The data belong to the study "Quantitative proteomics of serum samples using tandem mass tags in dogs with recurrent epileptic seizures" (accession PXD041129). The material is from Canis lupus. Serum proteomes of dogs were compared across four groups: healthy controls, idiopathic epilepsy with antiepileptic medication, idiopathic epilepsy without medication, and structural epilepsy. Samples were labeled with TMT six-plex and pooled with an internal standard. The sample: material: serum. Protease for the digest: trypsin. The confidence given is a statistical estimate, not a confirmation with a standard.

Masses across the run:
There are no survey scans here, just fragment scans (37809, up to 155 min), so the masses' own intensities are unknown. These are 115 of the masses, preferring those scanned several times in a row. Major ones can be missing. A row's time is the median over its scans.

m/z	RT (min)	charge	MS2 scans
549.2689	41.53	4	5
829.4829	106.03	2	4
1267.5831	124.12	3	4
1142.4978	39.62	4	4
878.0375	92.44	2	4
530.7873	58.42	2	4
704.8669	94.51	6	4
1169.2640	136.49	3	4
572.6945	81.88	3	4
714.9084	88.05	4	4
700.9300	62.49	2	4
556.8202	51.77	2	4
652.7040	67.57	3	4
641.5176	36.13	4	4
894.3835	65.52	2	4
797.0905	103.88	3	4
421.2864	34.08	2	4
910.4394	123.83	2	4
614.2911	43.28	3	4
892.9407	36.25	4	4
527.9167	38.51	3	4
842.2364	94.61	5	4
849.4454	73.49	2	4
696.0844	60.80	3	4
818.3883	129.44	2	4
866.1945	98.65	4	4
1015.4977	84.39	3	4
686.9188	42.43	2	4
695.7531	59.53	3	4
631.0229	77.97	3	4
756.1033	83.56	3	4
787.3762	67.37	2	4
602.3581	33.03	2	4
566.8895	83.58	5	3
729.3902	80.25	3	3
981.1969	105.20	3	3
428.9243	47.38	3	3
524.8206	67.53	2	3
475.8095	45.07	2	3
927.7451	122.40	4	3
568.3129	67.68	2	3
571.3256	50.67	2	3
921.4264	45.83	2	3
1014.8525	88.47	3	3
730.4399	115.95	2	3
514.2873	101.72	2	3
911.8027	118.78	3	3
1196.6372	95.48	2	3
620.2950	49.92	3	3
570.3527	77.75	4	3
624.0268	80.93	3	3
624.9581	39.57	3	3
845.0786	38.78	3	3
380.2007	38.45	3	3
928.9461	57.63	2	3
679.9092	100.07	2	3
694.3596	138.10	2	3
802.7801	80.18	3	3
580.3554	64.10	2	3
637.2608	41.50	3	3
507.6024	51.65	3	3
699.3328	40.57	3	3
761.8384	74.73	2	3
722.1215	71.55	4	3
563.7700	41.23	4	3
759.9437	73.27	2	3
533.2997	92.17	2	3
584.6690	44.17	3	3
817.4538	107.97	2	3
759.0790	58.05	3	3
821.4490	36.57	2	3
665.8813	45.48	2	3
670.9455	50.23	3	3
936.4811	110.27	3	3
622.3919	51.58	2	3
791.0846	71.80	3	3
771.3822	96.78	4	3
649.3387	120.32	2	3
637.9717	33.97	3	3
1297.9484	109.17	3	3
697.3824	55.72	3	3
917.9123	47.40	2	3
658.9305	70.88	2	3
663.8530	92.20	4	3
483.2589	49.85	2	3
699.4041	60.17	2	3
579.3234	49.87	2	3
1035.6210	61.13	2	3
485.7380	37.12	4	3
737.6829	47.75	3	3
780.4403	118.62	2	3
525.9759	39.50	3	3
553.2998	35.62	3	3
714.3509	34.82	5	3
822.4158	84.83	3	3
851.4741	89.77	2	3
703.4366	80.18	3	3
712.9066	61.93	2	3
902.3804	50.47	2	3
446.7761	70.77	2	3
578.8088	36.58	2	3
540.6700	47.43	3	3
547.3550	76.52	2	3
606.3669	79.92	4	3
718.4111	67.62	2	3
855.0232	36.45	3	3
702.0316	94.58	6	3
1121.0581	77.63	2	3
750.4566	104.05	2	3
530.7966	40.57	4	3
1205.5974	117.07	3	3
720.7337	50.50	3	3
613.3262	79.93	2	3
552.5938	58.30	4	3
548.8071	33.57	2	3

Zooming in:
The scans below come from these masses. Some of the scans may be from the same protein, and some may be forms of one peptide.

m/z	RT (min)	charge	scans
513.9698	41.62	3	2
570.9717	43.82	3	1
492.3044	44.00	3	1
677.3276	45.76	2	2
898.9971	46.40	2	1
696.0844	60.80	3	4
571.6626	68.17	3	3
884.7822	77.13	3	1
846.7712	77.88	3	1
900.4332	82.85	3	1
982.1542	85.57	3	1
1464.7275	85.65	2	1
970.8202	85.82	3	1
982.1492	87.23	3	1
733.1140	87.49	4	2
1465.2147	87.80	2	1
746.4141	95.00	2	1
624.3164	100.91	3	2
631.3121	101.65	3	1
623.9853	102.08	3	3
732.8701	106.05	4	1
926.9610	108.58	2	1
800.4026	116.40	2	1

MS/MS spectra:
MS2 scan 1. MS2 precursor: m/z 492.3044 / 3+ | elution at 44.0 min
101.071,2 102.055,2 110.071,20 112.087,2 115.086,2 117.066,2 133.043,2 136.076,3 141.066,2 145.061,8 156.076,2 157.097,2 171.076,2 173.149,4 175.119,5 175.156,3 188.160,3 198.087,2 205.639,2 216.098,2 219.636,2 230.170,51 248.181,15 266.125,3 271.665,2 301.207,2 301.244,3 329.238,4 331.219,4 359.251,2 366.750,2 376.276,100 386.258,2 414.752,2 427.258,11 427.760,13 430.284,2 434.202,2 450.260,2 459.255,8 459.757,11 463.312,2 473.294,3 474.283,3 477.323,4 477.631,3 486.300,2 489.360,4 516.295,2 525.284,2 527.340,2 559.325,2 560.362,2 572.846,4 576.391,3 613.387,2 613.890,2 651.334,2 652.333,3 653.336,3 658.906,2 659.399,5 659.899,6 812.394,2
Peptide call: [+229.1629]-TPVSERVTK[+229.1629]
Probability correct: 99%
Peak labels: 102.055 E immonium, 112.087 R-NH3 immonium, 230.170 tag ion, 331.219 b1, 359.251 y1-NH3, 366.750 y4++, 376.276 y1, 450.260 b6++, 477.323 y2, 486.300 p-H2O+++, 527.340 b3, 572.846 y8++, 576.391 y3

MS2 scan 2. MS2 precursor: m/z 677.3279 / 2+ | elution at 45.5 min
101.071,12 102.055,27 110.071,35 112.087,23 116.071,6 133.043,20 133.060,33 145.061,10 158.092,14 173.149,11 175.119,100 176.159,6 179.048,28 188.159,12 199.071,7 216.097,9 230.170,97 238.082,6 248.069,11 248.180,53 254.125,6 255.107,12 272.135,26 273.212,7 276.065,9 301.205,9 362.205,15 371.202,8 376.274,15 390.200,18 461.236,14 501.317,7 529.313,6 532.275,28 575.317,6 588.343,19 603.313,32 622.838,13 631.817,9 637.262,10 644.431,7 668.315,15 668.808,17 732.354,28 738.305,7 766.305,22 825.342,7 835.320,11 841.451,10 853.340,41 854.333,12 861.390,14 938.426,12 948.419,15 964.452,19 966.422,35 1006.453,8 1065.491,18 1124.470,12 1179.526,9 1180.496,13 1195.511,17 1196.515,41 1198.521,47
Peptide call: [+229.1629]-C[+57.0215]C[+57.0215]SESLVNR
Probability correct: 99%
Peak labels: 102.055 E immonium, 112.087 R-NH3 immonium, 133.043 C(cam) immonium, 158.092 y1-NH3, 175.119 y1, 230.170 tag ion, 272.135 y2-NH3, 362.205 a1, 371.202 y3-NH3, 390.200 b1, 501.317 y4, 588.343 y5, 637.262 b3, 668.315 p-H2O++, 668.808 p-NH3++, 766.305 b4, 825.342 a5, 835.320 b5-H2O, 853.340 b5, 938.426 a6, 948.419 b6-H2O, 964.452 y8, 966.422 b6, 1065.491 b7, 1179.526 b8

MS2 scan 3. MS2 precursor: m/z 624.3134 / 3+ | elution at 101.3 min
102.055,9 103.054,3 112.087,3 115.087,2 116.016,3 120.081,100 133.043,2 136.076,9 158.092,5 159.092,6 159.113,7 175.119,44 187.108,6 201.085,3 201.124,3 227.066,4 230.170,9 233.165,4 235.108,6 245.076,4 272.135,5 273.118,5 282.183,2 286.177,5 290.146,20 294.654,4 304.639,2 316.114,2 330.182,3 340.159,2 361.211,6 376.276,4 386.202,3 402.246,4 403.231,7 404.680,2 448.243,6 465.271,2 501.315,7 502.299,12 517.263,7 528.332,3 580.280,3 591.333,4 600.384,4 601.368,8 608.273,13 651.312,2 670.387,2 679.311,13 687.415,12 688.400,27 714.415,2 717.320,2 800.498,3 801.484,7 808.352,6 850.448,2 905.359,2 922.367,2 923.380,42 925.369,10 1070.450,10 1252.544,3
Peptide call: [+229.1629]-MSC[+57.0215]AEDFLSVVLN[+0.9840]R
Probability correct: 99%
Peak labels: 102.055 E immonium, 112.087 R-NH3 immonium, 120.081 F immonium, 133.043 C(cam) immonium, 158.092 y1-NH3, 159.113 int SV-CO, 175.119 y1, 187.108 int SV, 201.124 int LS, 227.066 int ED-H2O, 230.170 tag ion, 245.076 int ED, 272.135 y2-H2O, 273.118 y2-NH3, 286.177 int SVV, 290.146 y2, 316.114 int AED, 361.211 b1, 386.202 y3-NH3, 403.231 y3, 448.243 b2, 502.299 y4, 580.280 a3, 601.368 y5, 608.273 b3, 651.312 a4, 670.387 y6-H2O, 679.311 b4, 688.400 y6, 801.484 y7, 808.352 b5, 923.380 b6, 1070.450 b7, 1252.544 b9-H2O

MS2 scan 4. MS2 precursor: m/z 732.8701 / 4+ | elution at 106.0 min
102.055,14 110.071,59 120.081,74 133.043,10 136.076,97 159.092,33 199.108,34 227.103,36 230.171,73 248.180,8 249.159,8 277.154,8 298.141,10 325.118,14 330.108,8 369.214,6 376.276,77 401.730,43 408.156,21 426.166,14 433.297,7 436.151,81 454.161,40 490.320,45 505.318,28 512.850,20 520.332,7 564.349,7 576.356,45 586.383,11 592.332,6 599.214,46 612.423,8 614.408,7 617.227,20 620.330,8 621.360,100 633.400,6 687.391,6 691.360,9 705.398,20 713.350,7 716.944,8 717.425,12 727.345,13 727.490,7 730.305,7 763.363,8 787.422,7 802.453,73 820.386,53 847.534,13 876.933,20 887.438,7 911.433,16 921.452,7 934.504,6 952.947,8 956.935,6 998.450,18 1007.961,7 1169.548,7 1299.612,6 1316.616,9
Peptide call: [+229.1629]-EFNAETFTFHADLC[+57.0215]TLPEAEK[+229.1629]
Probability correct: 99%
Peak labels: 102.055 E immonium, 110.071 H immonium, 120.081 F immonium, 133.043 C(cam) immonium, 230.171 tag ion, 298.141 int PEA, 376.276 y1, 401.730 y5++, 505.318 y2, 576.356 y3, 592.332 a3, 620.330 b3, 687.391 y4-H2O, 691.360 b4, 705.398 y4, 727.345 b10++, 802.453 y5, 820.386 b12++, 876.933 b13++, 921.452 b6, 956.935 b14++, 998.450 b15-H2O++, 1299.612 b9-NH3

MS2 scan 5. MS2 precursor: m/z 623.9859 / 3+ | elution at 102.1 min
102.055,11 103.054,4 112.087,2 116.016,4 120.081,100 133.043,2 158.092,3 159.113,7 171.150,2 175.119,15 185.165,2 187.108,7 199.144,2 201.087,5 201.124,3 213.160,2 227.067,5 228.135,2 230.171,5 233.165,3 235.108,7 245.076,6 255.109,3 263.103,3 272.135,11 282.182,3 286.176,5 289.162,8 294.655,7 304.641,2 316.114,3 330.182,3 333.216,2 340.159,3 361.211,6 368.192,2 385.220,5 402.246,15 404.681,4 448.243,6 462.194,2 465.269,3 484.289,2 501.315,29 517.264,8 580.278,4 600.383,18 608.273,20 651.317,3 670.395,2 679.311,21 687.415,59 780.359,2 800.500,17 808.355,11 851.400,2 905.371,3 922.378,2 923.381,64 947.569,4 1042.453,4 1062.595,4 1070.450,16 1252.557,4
Relative to scan 3, the neutral mass is about 0.98 Da lighter. Recurring here: scan 3's b1, b2, b3, b4, b5, b6, b7 and y1. Moved by the same mass: scan 3's y2 to 289.162, y3 to 402.246, y4 to 501.315, y5 to 600.383, y6 to 687.415.
Peptide call: [+229.1629]-MSC[+57.0215]AEDFLSVVLNR
Probability correct: 99%
Peak labels: 102.055 E immonium, 112.087 R-NH3 immonium, 120.081 F immonium, 133.043 C(cam) immonium, 158.092 y1-NH3, 159.113 int SV-CO, 171.150 int VV-CO, 175.119 y1, 185.165 int VL-CO, 187.108 int SV, 199.144 int VV, 201.087 int AE, 201.124 int LS, 213.160 int VL, 227.067 int ED-H2O, 228.135 int LN, 230.171 tag ion, 235.108 int DF-CO, 245.076 int ED, 263.103 int DF, 272.135 y2-NH3, 286.176 int SVV, 289.162 y2, 316.114 int AED, 333.216 a1, 361.211 b1, 385.220 y3-NH3, 402.246 y3, 448.243 b2, 484.289 y4-NH3, 501.315 y4, 580.278 a3, 600.383 y5, 608.273 b3, 651.317 a4, 670.395 y6-NH3, 679.311 b4, 687.415 y6, 780.359 a5, 800.500 y7, 808.355 b5, 905.371 b6-H2O, 923.381 b6, 947.569 y8, 1042.453 a7, 1062.595 y9, 1070.450 b7, 1252.557 b9-H2O

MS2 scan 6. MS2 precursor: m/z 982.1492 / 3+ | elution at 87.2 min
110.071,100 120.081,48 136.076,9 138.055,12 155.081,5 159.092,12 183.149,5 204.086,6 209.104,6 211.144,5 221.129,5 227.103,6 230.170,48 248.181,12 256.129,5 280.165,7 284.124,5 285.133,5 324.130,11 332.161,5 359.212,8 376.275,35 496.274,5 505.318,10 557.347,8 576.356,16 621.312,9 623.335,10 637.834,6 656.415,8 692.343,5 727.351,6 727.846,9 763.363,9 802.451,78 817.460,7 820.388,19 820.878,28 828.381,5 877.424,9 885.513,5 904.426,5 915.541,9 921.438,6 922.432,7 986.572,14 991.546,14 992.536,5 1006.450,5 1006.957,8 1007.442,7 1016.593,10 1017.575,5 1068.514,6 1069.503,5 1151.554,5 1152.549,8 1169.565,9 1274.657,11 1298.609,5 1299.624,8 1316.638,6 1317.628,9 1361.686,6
Peptide call: no reliable match

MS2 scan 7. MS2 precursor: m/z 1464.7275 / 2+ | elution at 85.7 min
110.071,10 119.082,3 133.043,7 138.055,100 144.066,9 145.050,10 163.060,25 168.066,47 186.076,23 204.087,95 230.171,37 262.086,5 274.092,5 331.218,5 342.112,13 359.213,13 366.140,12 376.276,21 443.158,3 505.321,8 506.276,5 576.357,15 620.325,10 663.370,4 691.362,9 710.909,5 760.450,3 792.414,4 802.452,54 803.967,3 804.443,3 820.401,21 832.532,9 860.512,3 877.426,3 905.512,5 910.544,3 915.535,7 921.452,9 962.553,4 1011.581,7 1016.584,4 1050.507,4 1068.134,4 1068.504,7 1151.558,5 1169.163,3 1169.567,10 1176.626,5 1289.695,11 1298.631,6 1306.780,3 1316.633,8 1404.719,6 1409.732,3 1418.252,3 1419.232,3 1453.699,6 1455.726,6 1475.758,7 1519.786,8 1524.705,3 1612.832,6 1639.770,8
Same neutral mass as scan 4, at another charge, but 20 min earlier. Shared peaks include that scan's b3, b4, b6, y1, y2, y3 and y5.
Peptide call: [+229.1629]-EFNAETFTFHADLC[+57.0215]TLPEAEK[+229.1629]
Probability correct: 99%
Peak labels: 110.071 H immonium, 133.043 C(cam) immonium, 230.171 tag ion, 331.218 a1, 359.213 b1, 376.276 y1, 505.321 y2, 506.276 b2, 576.357 y3, 620.325 b3, 663.370 a4, 691.362 b4, 792.414 a5, 802.452 y5, 820.401 b5, 915.535 y6, 921.452 b6, 1016.584 y7, 1050.507 b7-H2O, 1068.504 b7, 1151.558 b8-H2O, 1169.567 b8, 1176.626 y8, 1289.695 y9, 1298.631 b9-H2O, 1316.633 b9, 1404.719 y10, 1453.699 b10, 1455.726 p-H2O++, 1475.758 y11, 1612.832 y12, 1639.770 b12

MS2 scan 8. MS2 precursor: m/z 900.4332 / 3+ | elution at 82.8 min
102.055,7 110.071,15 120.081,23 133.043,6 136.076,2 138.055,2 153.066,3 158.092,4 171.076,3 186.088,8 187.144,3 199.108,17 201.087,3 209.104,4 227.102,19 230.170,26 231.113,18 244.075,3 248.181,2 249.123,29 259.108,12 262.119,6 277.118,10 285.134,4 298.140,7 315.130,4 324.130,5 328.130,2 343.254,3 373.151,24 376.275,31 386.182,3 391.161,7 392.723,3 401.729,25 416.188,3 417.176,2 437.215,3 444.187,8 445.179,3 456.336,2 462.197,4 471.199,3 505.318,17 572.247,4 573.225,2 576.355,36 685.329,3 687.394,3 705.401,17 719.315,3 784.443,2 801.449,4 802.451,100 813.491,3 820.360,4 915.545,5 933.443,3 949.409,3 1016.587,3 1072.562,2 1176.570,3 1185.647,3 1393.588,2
Against scan 7, the neutral mass is about 229.16 Da lighter. Recurring here: that scan's y1, y2, y3, y5 and y7. Shifted by that mass: that scan's b2 to 277.118, b3 to 391.161, b4 to 462.197.
Peptide call: EFNAETFTFHADLC[+57.0215]TLPEAEK[+229.1629]
Probability correct: 99%
Peak labels: 102.055 a1, 110.071 H immonium, 120.081 F immonium, 133.043 C(cam) immonium, 158.092 int NA-CO, 186.088 int NA, 199.108 int PE-CO, 201.087 int AE, 209.104 int HA, 227.102 int PE, 230.170 tag ion, 249.123 a2, 259.108 b2-H2O, 262.119 int FN, 277.118 b2, 285.134 int FH, 298.140 int PEA, 315.130 int NAE, 324.130 int HAD, 373.151 b3-H2O, 376.275 y1, 386.182 int TFH, 391.161 b3, 392.723 y5-H2O++, 401.729 y5++, 437.215 int HADL, 444.187 b4-H2O, 462.197 b4, 471.199 int FHAD, 505.318 y2, 573.225 b5-H2O, 576.355 y3, 687.394 y4-H2O, 705.401 y4, 784.443 y5-H2O, 802.451 y5, 1016.587 y7

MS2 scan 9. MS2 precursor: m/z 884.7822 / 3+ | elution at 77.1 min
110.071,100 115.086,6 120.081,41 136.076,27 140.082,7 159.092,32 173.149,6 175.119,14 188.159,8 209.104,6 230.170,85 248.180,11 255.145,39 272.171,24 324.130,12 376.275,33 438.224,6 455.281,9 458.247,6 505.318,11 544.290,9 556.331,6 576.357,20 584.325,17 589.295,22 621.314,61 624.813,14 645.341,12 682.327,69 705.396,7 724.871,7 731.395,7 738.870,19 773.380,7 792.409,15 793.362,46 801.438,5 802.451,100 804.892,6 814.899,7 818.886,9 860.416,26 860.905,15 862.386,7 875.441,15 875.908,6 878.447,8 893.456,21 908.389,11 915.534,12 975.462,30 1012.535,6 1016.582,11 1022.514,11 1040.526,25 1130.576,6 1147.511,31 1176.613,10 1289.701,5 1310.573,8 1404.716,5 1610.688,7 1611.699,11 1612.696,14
Relative to scan 8, this peptide measures about 46.95 Da lighter. The peaks in common include that scan's y1, y2, y3, y4, y5 and y7.
Peptide call: [+229.1629]-NAETFTFHADLC[+57.0215]TLPEAEK[+229.1629]
Probability correct: 99%
Peak labels: 110.071 H immonium, 120.081 F immonium, 209.104 int HA, 230.170 tag ion, 324.130 int HAD, 376.275 y1, 505.318 y2, 544.290 b3, 576.357 y3, 589.295 b8++, 624.813 b9++, 645.341 b4, 682.327 b10++, 705.396 y4, 738.870 b11++, 792.409 b5, 802.451 y5, 818.886 b12++, 875.441 b6-H2O, 893.456 b6, 915.534 y6, 1012.535 a7, 1016.582 y7, 1022.514 b7-H2O, 1040.526 b7, 1176.613 y8, 1289.701 y9, 1404.716 y10

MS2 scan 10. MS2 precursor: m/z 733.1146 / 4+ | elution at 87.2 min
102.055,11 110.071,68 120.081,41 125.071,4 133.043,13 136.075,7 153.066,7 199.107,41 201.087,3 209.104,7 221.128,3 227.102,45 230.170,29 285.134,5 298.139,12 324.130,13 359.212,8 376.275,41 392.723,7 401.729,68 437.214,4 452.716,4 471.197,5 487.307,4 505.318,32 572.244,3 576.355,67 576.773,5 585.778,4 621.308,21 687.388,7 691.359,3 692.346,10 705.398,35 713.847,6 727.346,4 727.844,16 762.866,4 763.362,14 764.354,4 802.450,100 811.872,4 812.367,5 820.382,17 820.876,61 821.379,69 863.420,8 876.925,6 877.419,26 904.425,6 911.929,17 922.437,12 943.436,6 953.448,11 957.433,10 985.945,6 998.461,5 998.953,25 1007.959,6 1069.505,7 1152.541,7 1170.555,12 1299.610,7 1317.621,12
Compared with scan 4, the neutral mass is about 0.98 Da heavier. The peaks in common include that scan's y1, y2, y3, y4, y5 and y5++. Moved by the same mass, divided by the ion's charge: that scan's b3 to 621.308, b4 to 692.346, b6 to 922.437, b10++ to 727.844, b12++ to 820.876.
Peptide call: [+229.1629]-EFN[+0.9840]AETFTFHADLC[+57.0215]TLPEAEK[+229.1629]
Probability correct: 98%
Peak labels: 102.055 E immonium, 110.071 H immonium, 120.081 F immonium, 133.043 C(cam) immonium, 199.107 int PE-CO, 201.087 int AE, 209.104 int HA, 227.102 int PE, 230.170 tag ion, 285.134 int FH, 298.139 int PEA, 324.130 int HAD, 359.212 b1, 376.275 y1, 392.723 y5-H2O++, 401.729 y5++, 437.214 int HADL, 471.197 int FHAD, 487.307 y2-H2O, 505.318 y2, 576.355 y3, 621.308 b3, 687.388 y4-H2O, 692.346 b4, 705.398 y4, 727.844 b10++, 763.362 b11++, 802.450 y5, 811.872 b12-H2O++, 812.367 b12-NH3++, 820.876 b12++, 821.379 b12++ iso1, 877.419 b13++, 904.425 b6-H2O, 922.437 b6, 957.433 b14++, 998.953 b15-H2O++, 1007.959 b15++, 1069.505 b7, 1152.541 b8-H2O, 1170.555 b8, 1299.610 b9-H2O, 1317.621 b9

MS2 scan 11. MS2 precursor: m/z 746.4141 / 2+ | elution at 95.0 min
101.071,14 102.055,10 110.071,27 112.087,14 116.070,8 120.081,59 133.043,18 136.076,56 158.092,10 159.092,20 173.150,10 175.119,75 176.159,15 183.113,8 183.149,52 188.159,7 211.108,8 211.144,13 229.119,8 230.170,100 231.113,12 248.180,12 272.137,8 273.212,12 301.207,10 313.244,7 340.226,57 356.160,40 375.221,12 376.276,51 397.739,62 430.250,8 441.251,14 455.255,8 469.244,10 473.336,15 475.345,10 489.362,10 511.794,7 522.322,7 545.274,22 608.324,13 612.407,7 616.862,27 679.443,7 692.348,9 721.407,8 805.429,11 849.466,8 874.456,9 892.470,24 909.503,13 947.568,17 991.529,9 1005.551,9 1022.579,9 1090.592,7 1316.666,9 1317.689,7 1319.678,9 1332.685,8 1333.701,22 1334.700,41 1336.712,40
Peptide call: [+229.1629]-AEDFLSVVLNR
Probability correct: 90%
Peak labels: 102.055 E immonium, 112.087 R-NH3 immonium, 120.081 F immonium, 158.092 y1-NH3, 175.119 y1, 230.170 tag ion, 272.137 y2-NH3, 273.212 a1, 301.207 b1, 430.250 b2, 545.274 b3, 692.348 b4, 805.429 b5, 874.456 b6-H2O, 892.470 b6, 947.568 y8, 991.529 b7, 1090.592 b8

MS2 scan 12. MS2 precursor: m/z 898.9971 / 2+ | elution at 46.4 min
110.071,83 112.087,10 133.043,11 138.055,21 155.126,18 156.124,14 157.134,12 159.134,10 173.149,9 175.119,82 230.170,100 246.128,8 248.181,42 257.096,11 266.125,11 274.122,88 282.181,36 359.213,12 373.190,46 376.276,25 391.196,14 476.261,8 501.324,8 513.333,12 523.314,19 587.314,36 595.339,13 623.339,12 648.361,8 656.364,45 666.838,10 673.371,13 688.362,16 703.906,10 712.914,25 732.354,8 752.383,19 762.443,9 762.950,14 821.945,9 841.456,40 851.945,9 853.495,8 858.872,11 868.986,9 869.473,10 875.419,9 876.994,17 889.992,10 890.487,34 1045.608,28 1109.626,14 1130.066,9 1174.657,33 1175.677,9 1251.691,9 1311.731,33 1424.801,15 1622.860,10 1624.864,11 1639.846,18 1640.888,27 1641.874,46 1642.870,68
Peptide call: LC[+57.0215]VLHEK[+229.1629]TPVSER
Probability correct: 99%
Peak labels: 110.071 H immonium, 112.087 R-NH3 immonium, 133.043 C(cam) immonium, 175.119 y1, 230.170 tag ion, 246.128 a2, 274.122 b2, 373.190 b3, 391.196 y3, 523.314 y7++, 587.314 y5, 595.339 a5, 623.339 b5, 656.364 y9++, 688.362 y6, 703.906 b10++, 712.914 y10++, 752.383 b6, 762.443 y11++, 762.950 y11++ iso1, 889.992 p-H2O++, 890.487 p-NH3++, 1045.608 y7, 1109.626 b7, 1174.657 y8, 1311.731 y9, 1424.801 y10, 1622.860 b12

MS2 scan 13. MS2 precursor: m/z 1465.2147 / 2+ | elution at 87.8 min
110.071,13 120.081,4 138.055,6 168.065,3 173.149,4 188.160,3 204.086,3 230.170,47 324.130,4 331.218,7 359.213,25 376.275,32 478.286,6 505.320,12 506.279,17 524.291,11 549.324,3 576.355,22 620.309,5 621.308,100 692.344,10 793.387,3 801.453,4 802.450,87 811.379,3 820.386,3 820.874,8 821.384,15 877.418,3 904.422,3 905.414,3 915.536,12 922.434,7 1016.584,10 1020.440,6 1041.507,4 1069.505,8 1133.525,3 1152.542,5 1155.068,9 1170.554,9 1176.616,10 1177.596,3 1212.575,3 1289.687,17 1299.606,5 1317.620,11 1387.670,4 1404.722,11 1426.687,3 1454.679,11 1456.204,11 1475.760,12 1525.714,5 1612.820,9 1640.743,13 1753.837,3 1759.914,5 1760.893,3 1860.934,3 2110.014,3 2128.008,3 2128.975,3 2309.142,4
The same neutral mass as scan 10, at another charge. Shared peaks include that scan's b8, b9, b12++, b13++, y1, y2, y3 and y5.
Peptide call: [+229.1629]-EFN[+0.9840]AETFTFHADLC[+57.0215]TLPEAEK[+229.1629]
Probability correct: 99%
Peak labels: 110.071 H immonium, 120.081 F immonium, 230.170 tag ion, 324.130 int HAD, 331.218 a1, 359.213 b1, 376.275 y1, 478.286 a2, 505.320 y2, 506.279 b2, 576.355 y3, 621.308 b3, 692.344 b4, 802.450 y5, 820.874 b12++, 821.384 b5, 877.418 b13++, 904.422 b6-H2O, 905.414 b6-NH3, 915.536 y6, 922.434 b6, 1016.584 y7, 1041.507 a7, 1069.505 b7, 1152.542 b8-H2O, 1155.068 y18++, 1170.554 b8, 1176.616 y8, 1212.575 y19++, 1289.687 y9, 1299.606 b9-H2O, 1317.620 b9, 1404.722 y10, 1426.687 a10, 1454.679 b10, 1456.204 p-H2O++, 1475.760 y11, 1525.714 b11, 1612.820 y12, 1640.743 b12, 1753.837 b13, 1860.934 y14, 2309.142 y18

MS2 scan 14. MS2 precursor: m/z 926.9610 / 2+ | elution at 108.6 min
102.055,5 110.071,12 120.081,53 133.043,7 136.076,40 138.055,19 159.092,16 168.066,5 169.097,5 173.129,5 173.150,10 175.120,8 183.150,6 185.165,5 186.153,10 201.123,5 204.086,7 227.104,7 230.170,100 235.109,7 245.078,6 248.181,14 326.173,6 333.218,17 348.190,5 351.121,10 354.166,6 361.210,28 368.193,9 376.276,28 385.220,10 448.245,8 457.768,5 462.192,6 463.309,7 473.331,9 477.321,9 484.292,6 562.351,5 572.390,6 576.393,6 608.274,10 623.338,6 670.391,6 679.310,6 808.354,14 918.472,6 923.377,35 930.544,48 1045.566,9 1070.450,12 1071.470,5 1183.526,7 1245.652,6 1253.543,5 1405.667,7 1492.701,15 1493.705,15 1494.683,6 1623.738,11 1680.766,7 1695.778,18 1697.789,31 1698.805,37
Compared with scan 5, the neutral mass is about 17.03 Da lighter. The peaks in common include scan 5's b1, b2, b3, b4, b5, b6, b7 and y1. Shifted by that mass: that scan's y3 to 385.220, y4 to 484.292, y6 to 670.391, y8 to 930.544, y9 to 1045.566.
Peptide call: [+229.1629]-MSC[+57.0215]AEDFLSVVLN[-17.0265]R
Probability correct: 75%
Lower-ranked matches: something unlisted, 25%
Peak labels: 102.055 E immonium, 120.081 F immonium, 133.043 C(cam) immonium, 175.120 y1, 230.170 tag ion, 333.218 a1, 348.190 int FLS, 361.210 b1, 368.193 y3-NH3, 385.220 y3, 448.245 b2, 484.292 y4, 608.274 b3, 623.338 y11++, 670.391 y6, 679.310 b4, 808.354 b5, 923.377 b6, 930.544 y8, 1045.566 y9, 1070.450 b7, 1183.526 b8, 1245.652 y11, 1405.667 y12, 1492.701 y13, 1493.705 y13 iso1

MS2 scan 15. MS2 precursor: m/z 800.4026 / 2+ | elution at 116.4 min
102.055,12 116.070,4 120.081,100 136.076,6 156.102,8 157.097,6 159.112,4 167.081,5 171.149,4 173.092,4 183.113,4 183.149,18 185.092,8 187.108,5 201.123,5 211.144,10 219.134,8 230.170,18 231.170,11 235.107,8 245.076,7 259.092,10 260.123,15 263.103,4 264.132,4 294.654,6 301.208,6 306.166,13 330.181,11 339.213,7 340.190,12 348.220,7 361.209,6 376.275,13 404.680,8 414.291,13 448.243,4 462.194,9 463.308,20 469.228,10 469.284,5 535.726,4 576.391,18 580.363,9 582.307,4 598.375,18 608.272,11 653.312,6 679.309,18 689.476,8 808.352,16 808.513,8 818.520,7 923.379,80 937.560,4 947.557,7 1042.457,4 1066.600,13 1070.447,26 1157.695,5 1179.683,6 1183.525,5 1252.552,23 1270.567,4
Compared with scan 5, the neutral mass is about 270.15 Da lighter. The peaks in common include that scan's b1, b2, b3, b4, b5, b6 and b7. Shifted by that mass: that scan's y4 to 231.170 (y2 here).
Peptide call: [+229.1629]-MSC[+57.0215]AEDFLSVVL
Probability correct: 99%
Peak labels: 102.055 E immonium, 120.081 F immonium, 159.112 int SV-CO, 183.113 int LS-H2O, 187.108 int SV, 201.123 int LS, 230.170 tag ion, 231.170 y2, 235.107 int DF-CO, 245.076 int ED, 263.103 int DF, 361.209 b1, 448.243 b2, 608.272 b3, 679.309 b4, 808.352 b5, 923.379 b6, 1042.457 a7, 1070.447 b7, 1183.525 b8, 1252.552 b9-H2O, 1270.567 b9

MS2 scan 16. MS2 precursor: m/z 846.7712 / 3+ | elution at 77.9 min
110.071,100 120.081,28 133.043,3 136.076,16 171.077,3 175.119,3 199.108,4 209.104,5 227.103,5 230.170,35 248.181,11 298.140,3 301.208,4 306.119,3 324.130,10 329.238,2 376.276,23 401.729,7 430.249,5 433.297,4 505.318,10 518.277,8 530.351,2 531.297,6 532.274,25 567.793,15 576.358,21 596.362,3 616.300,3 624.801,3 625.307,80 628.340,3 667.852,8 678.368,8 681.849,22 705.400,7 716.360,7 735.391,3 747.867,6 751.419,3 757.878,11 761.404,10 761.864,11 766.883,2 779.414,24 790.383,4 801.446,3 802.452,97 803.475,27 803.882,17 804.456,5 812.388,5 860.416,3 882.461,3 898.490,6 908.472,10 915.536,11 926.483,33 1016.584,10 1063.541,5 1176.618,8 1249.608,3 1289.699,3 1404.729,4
Against scan 9, this peptide measures about 114.03 Da lighter. The peaks in common include that scan's y3, y4, y5, y6, y7, y8, y9 and y10. Moved by the same mass: that scan's b3 to 430.249 (b2 here), b4 to 531.297 (b3 here), b5 to 678.368 (b4 here), b6 to 779.414 (b5 here), b7 to 926.483 (b6 here).
Peptide call: [+229.1629]-AETFTFHADLC[+57.0215]TLPEAEK[+229.1629]
Probability correct: 99%
Peak labels: 110.071 H immonium, 120.081 F immonium, 133.043 C(cam) immonium, 199.108 int PE-CO, 209.104 int HA, 227.103 int PE, 230.170 tag ion, 298.140 int PEA, 301.208 b1, 324.130 int HAD, 376.276 y1, 401.729 y5++, 430.249 b2, 505.318 y2, 531.297 b3, 532.274 b7++, 567.793 b8++, 576.358 y3, 616.300 b9-H2O++, 625.307 b9++, 678.368 b4, 681.849 b10++, 705.400 y4, 751.419 a5, 761.404 b5-H2O, 761.864 b11++, 779.414 b5, 802.452 y5, 812.388 b12++, 898.490 a6, 908.472 b6-H2O, 915.536 y6, 926.483 b6, 1016.584 y7, 1063.541 b7, 1176.618 y8, 1249.608 b9, 1289.699 y9, 1404.729 y10

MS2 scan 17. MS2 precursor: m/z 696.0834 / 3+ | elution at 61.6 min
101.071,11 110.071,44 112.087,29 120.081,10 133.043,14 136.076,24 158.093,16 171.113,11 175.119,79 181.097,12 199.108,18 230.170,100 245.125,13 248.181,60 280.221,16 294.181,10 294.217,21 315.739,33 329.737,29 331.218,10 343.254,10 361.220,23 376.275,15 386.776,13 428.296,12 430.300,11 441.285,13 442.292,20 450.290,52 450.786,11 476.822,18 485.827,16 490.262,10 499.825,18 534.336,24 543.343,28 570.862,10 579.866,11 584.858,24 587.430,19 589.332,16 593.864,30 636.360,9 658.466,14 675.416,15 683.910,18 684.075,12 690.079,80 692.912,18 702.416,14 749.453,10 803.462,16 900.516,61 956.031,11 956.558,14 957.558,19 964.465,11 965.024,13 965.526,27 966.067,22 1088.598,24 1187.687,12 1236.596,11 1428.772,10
Peptide call: [+229.1629]-K[+229.1629]AP[+15.9949]QVSTPTLVEVSR
Probability correct: 70%
Lower-ranked matches: something unlisted, 30%
Peak labels: 101.071 Q immonium, 112.087 R-NH3 immonium, 158.093 y1-NH3, 171.113 int TP-CO, 175.119 y1, 181.097 int TP-H2O, 199.108 int TP, 230.170 tag ion, 245.125 y2-NH3, 294.217 b1++, 329.737 b2++, 361.220 y3, 441.285 b4-H2O++, 450.290 b4++, 490.262 y4, 499.825 b5++, 534.336 b6-H2O++, 543.343 b6++, 584.858 b7-H2O++, 587.430 b1, 589.332 y5, 593.864 b7++, 658.466 b2, 683.910 b9-H2O++, 690.079 p-H2O+++, 692.912 b9++, 702.416 y6, 749.453 b10++, 803.462 y7, 900.516 y8, 956.558 b14++, 1088.598 y10, 1428.772 y13

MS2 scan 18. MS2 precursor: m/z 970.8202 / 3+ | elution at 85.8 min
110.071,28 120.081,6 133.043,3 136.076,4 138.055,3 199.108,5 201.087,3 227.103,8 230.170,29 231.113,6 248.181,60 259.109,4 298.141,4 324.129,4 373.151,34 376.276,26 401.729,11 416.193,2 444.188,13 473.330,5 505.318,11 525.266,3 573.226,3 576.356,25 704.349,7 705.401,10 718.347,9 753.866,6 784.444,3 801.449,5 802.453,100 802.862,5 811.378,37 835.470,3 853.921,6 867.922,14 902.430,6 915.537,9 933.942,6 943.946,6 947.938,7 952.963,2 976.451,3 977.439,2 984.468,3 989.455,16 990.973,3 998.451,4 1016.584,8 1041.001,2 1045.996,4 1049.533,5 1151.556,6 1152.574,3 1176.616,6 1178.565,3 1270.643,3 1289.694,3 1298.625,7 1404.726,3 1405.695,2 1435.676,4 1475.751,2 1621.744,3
Peptide call: [+229.1629]-E[-18.0106]FNAETFTFHADLC[+57.0215]TLPEAEK[+229.1629]
Probability correct: 30%
Lower-ranked matches: [+229.1629]-EFNAE[-18.0106]TFTFHADLC[+57.0215]TLPEAEK[+229.1629], 30%; [+229.1629]-EFNAETFT[-18.0106]FHADLC[+57.0215]TLPEAEK[+229.1629], 10%; [+229.1629]-EFNAET[-18.0106]FTFHADLC[+57.0215]TLPEAEK[+229.1629], 10%; something unlisted, 20%
These differ only in where the modification sits.
Peak labels (best match): 110.071 H immonium, 120.081 F immonium, 133.043 C(cam) immonium, 199.108 int PE-CO, 201.087 int AE, 227.103 int PE, 230.170 tag ion, 298.141 int PEA, 324.129 int HAD, 376.276 y1, 401.729 y5++, 505.318 y2, 576.356 y3, 705.401 y4, 718.347 b10++, 753.866 b11++, 784.444 y5-H2O, 802.453 y5, 802.862 b12-NH3++, 811.378 b12++, 867.922 b13++, 915.537 y6, 947.938 b14++, 989.455 b15-H2O++, 998.451 b15++, 1016.584 y7, 1045.996 b16-H2O++, 1151.556 b8, 1176.616 y8, 1289.694 y9, 1298.625 b9, 1404.726 y10, 1435.676 b10, 1475.751 y11, 1621.744 b12

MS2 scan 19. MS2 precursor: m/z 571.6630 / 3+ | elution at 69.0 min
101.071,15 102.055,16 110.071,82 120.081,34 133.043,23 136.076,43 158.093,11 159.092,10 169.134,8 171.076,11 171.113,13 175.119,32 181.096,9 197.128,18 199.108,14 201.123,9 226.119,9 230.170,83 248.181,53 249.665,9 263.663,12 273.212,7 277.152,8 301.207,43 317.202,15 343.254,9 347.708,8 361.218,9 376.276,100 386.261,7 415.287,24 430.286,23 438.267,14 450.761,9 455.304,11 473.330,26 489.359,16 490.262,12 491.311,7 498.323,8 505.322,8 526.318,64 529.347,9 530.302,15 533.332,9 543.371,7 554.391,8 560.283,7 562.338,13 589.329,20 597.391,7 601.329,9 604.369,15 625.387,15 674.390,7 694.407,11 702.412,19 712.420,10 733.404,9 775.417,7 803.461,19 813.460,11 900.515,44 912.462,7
Peptide call: [+229.1629]-APQVSTPTLVEVSR
Probability correct: 99%
Peak labels: 101.071 Q immonium, 102.055 E immonium, 158.093 y1-NH3, 175.119 y1, 230.170 tag ion, 273.212 a1, 301.207 b1, 361.218 y3, 450.761 y8++, 490.262 y4, 498.323 a3, 526.318 b3, 589.329 y5, 597.391 a4, 625.387 b4, 694.407 b5-H2O, 702.412 y6, 712.420 b5, 803.461 y7, 813.460 b6, 900.515 y8

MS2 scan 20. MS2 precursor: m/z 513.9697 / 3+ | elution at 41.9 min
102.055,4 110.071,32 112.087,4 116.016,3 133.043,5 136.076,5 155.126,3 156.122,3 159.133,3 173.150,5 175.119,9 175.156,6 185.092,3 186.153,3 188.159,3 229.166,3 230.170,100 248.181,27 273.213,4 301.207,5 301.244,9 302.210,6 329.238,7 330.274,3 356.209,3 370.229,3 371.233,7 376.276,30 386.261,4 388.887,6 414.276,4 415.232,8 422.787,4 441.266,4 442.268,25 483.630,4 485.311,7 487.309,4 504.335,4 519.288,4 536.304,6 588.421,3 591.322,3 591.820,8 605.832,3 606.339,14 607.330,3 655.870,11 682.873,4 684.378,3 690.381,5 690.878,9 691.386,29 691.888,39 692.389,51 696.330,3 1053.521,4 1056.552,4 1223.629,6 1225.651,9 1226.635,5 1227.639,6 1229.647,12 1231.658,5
Peptide call: [+229.1629]-VGTK[+229.1629]C[+57.0215]C[+57.0215]K[+229.1629]
Probability correct: 90%
Peak labels: 133.043 C(cam) immonium, 230.170 tag ion, 301.244 a1, 329.238 b1, 376.276 y1, 386.261 b2, 414.276 b4-NH3++, 422.787 b4++, 487.309 b3, 519.288 y2-NH3, 536.304 y2, 606.339 y6++, 696.330 y3

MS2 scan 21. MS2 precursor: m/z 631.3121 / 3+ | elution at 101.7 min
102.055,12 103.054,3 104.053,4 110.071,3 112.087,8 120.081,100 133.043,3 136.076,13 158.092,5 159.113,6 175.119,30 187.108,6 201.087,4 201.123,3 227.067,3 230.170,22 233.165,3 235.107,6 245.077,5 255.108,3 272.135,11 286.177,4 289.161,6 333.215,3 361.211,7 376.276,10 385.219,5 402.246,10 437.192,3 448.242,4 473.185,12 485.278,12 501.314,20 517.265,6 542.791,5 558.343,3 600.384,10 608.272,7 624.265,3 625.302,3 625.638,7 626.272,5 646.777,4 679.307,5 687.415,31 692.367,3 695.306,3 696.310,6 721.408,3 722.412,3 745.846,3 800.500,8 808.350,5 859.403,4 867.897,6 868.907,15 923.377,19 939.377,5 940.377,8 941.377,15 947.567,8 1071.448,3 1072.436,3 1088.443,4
Against scan 5, this peptide measures about 21.98 Da heavier. Recurring here: scan 5's y1, y2, y3, y4, y5, y6, y7 and y8.
Peptide call: [+229.1629]-MSC[+57.0215]AEDFLSVVLNR + a sodium ion in place of a proton (+21.982 Da) (site open)
Probability correct: 90%
Peak labels: 102.055 E immonium, 104.053 M immonium, 112.087 R-NH3 immonium, 120.081 F immonium, 133.043 C(cam) immonium, 158.092 y1-NH3, 159.113 int SV-CO, 175.119 y1, 187.108 int SV, 201.087 int AE, 201.123 int LS, 230.170 tag ion, 272.135 y2-NH3, 286.177 int SVV, 289.161 y2, 333.215 a1, 361.211 b1, 385.219 y3-NH3, 402.246 y3, 448.242 b2, 501.314 y4, 542.791 y9++, 600.384 y5, 608.272 b3, 625.302 p-H2O+++, 625.638 p-NH3+++, 679.307 b4, 687.415 y6, 800.500 y7, 808.350 b5, 947.567 y8

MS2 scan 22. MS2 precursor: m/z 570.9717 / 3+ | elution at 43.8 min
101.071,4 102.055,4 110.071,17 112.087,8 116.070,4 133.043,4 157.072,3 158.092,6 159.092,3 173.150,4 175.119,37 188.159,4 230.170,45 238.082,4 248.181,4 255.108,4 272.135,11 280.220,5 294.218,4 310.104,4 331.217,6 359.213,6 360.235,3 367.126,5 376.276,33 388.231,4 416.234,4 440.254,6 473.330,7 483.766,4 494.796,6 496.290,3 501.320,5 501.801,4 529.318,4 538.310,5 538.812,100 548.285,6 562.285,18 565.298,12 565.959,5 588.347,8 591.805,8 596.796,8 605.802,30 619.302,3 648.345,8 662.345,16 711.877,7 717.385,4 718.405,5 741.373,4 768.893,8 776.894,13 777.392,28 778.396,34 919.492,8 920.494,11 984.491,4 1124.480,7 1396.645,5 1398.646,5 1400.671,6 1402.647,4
Against scan 2, the neutral mass is about 357.25 Da heavier. The peaks in common include that scan's y1, y4 and y5.
Peptide call: [+229.1629]-K[+229.1629]C[+57.0215]C[+57.0215]SESLVNR
Probability correct: 99%
Peak labels: 102.055 E immonium, 112.087 R-NH3 immonium, 133.043 C(cam) immonium, 158.092 y1-NH3, 175.119 y1, 230.170 tag ion, 272.135 y2-NH3, 294.218 b1++, 388.231 y3, 501.320 y4, 562.285 b5++, 565.298 p-NH3+++, 588.347 y5, 596.796 b6-H2O++, 605.802 b6++, 662.345 b7++, 711.877 b8++, 717.385 y6, 768.893 b9++, 1124.480 y9

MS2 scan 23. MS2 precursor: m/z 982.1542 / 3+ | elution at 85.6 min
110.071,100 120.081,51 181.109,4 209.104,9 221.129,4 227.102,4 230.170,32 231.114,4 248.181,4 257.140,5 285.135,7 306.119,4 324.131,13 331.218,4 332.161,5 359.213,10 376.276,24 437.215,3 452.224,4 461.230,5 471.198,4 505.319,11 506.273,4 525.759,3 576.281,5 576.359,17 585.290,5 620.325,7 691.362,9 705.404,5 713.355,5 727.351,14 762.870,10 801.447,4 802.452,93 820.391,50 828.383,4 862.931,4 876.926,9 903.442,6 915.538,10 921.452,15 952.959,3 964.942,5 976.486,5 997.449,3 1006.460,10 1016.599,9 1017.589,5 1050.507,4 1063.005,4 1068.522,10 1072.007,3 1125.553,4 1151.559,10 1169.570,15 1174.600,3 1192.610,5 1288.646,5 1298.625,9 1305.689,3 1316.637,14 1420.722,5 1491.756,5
Peptide call: unidentified

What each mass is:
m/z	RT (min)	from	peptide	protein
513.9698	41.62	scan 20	[+229.1629]-VGTK[+229.1629]C[+57.0215]C[+57.0215]K[+229.1629]	ALB
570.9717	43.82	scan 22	[+229.1629]-K[+229.1629]C[+57.0215]C[+57.0215]SESLVNR	ALB
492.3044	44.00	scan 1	[+229.1629]-TPVSERVTK[+229.1629]	ALB
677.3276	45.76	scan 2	[+229.1629]-C[+57.0215]C[+57.0215]SESLVNR	ALB
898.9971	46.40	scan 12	LC[+57.0215]VLHEK[+229.1629]TPVSER	ALB
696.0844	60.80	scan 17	[+229.1629]-K[+229.1629]AP[+15.9949]QVSTPTLVEVSR (uncertain)	ALB, if the peptide is right
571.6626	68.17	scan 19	[+229.1629]-APQVSTPTLVEVSR	ALB
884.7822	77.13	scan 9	[+229.1629]-NAETFTFHADLC[+57.0215]TLPEAEK[+229.1629]	ALB
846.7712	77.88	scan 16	[+229.1629]-AETFTFHADLC[+57.0215]TLPEAEK[+229.1629]	ALB
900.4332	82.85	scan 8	EFNAETFTFHADLC[+57.0215]TLPEAEK[+229.1629]	ALB
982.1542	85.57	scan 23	unknown	-
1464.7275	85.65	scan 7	[+229.1629]-EFNAETFTFHADLC[+57.0215]TLPEAEK[+229.1629]	ALB
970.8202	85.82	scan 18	[+229.1629]-E[-18.0106]FNAETFTFHADLC[+57.0215]TLPEAEK[+229.1629] (site uncertain)	ALB
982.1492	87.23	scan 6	unknown	-
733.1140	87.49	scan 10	[+229.1629]-EFN[+0.9840]AETFTFHADLC[+57.0215]TLPEAEK[+229.1629]	ALB
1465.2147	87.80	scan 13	[+229.1629]-EFN[+0.9840]AETFTFHADLC[+57.0215]TLPEAEK[+229.1629]	ALB
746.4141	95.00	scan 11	[+229.1629]-AEDFLSVVLNR	ALB
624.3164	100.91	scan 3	[+229.1629]-MSC[+57.0215]AEDFLSVVLN[+0.9840]R	ALB
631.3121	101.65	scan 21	[+229.1629]-MSC[+57.0215]AEDFLSVVLNR with a sodium ion in place of a proton (+21.982 Da) (unlocalised)	ALB
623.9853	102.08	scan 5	[+229.1629]-MSC[+57.0215]AEDFLSVVLNR	ALB
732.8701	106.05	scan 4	[+229.1629]-EFNAETFTFHADLC[+57.0215]TLPEAEK[+229.1629]	ALB
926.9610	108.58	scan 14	[+229.1629]-MSC[+57.0215]AEDFLSVVLN[-17.0265]R (uncertain)	ALB, if the peptide is right
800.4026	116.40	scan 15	[+229.1629]-MSC[+57.0215]AEDFLSVVL	ALB

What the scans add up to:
- Scans 1, 2, 3, 4, 5, 7, 8, 9, 10, 11, 12, 13, 15, 16, 18, 19, 20, 21 and 22: 12 peptides of Albumin (ALB, P49822). These scans cover residues 439-452, 457-463, 470-508 and 525-545 of its 608 residues. Scans 14 and 17 may belong here too.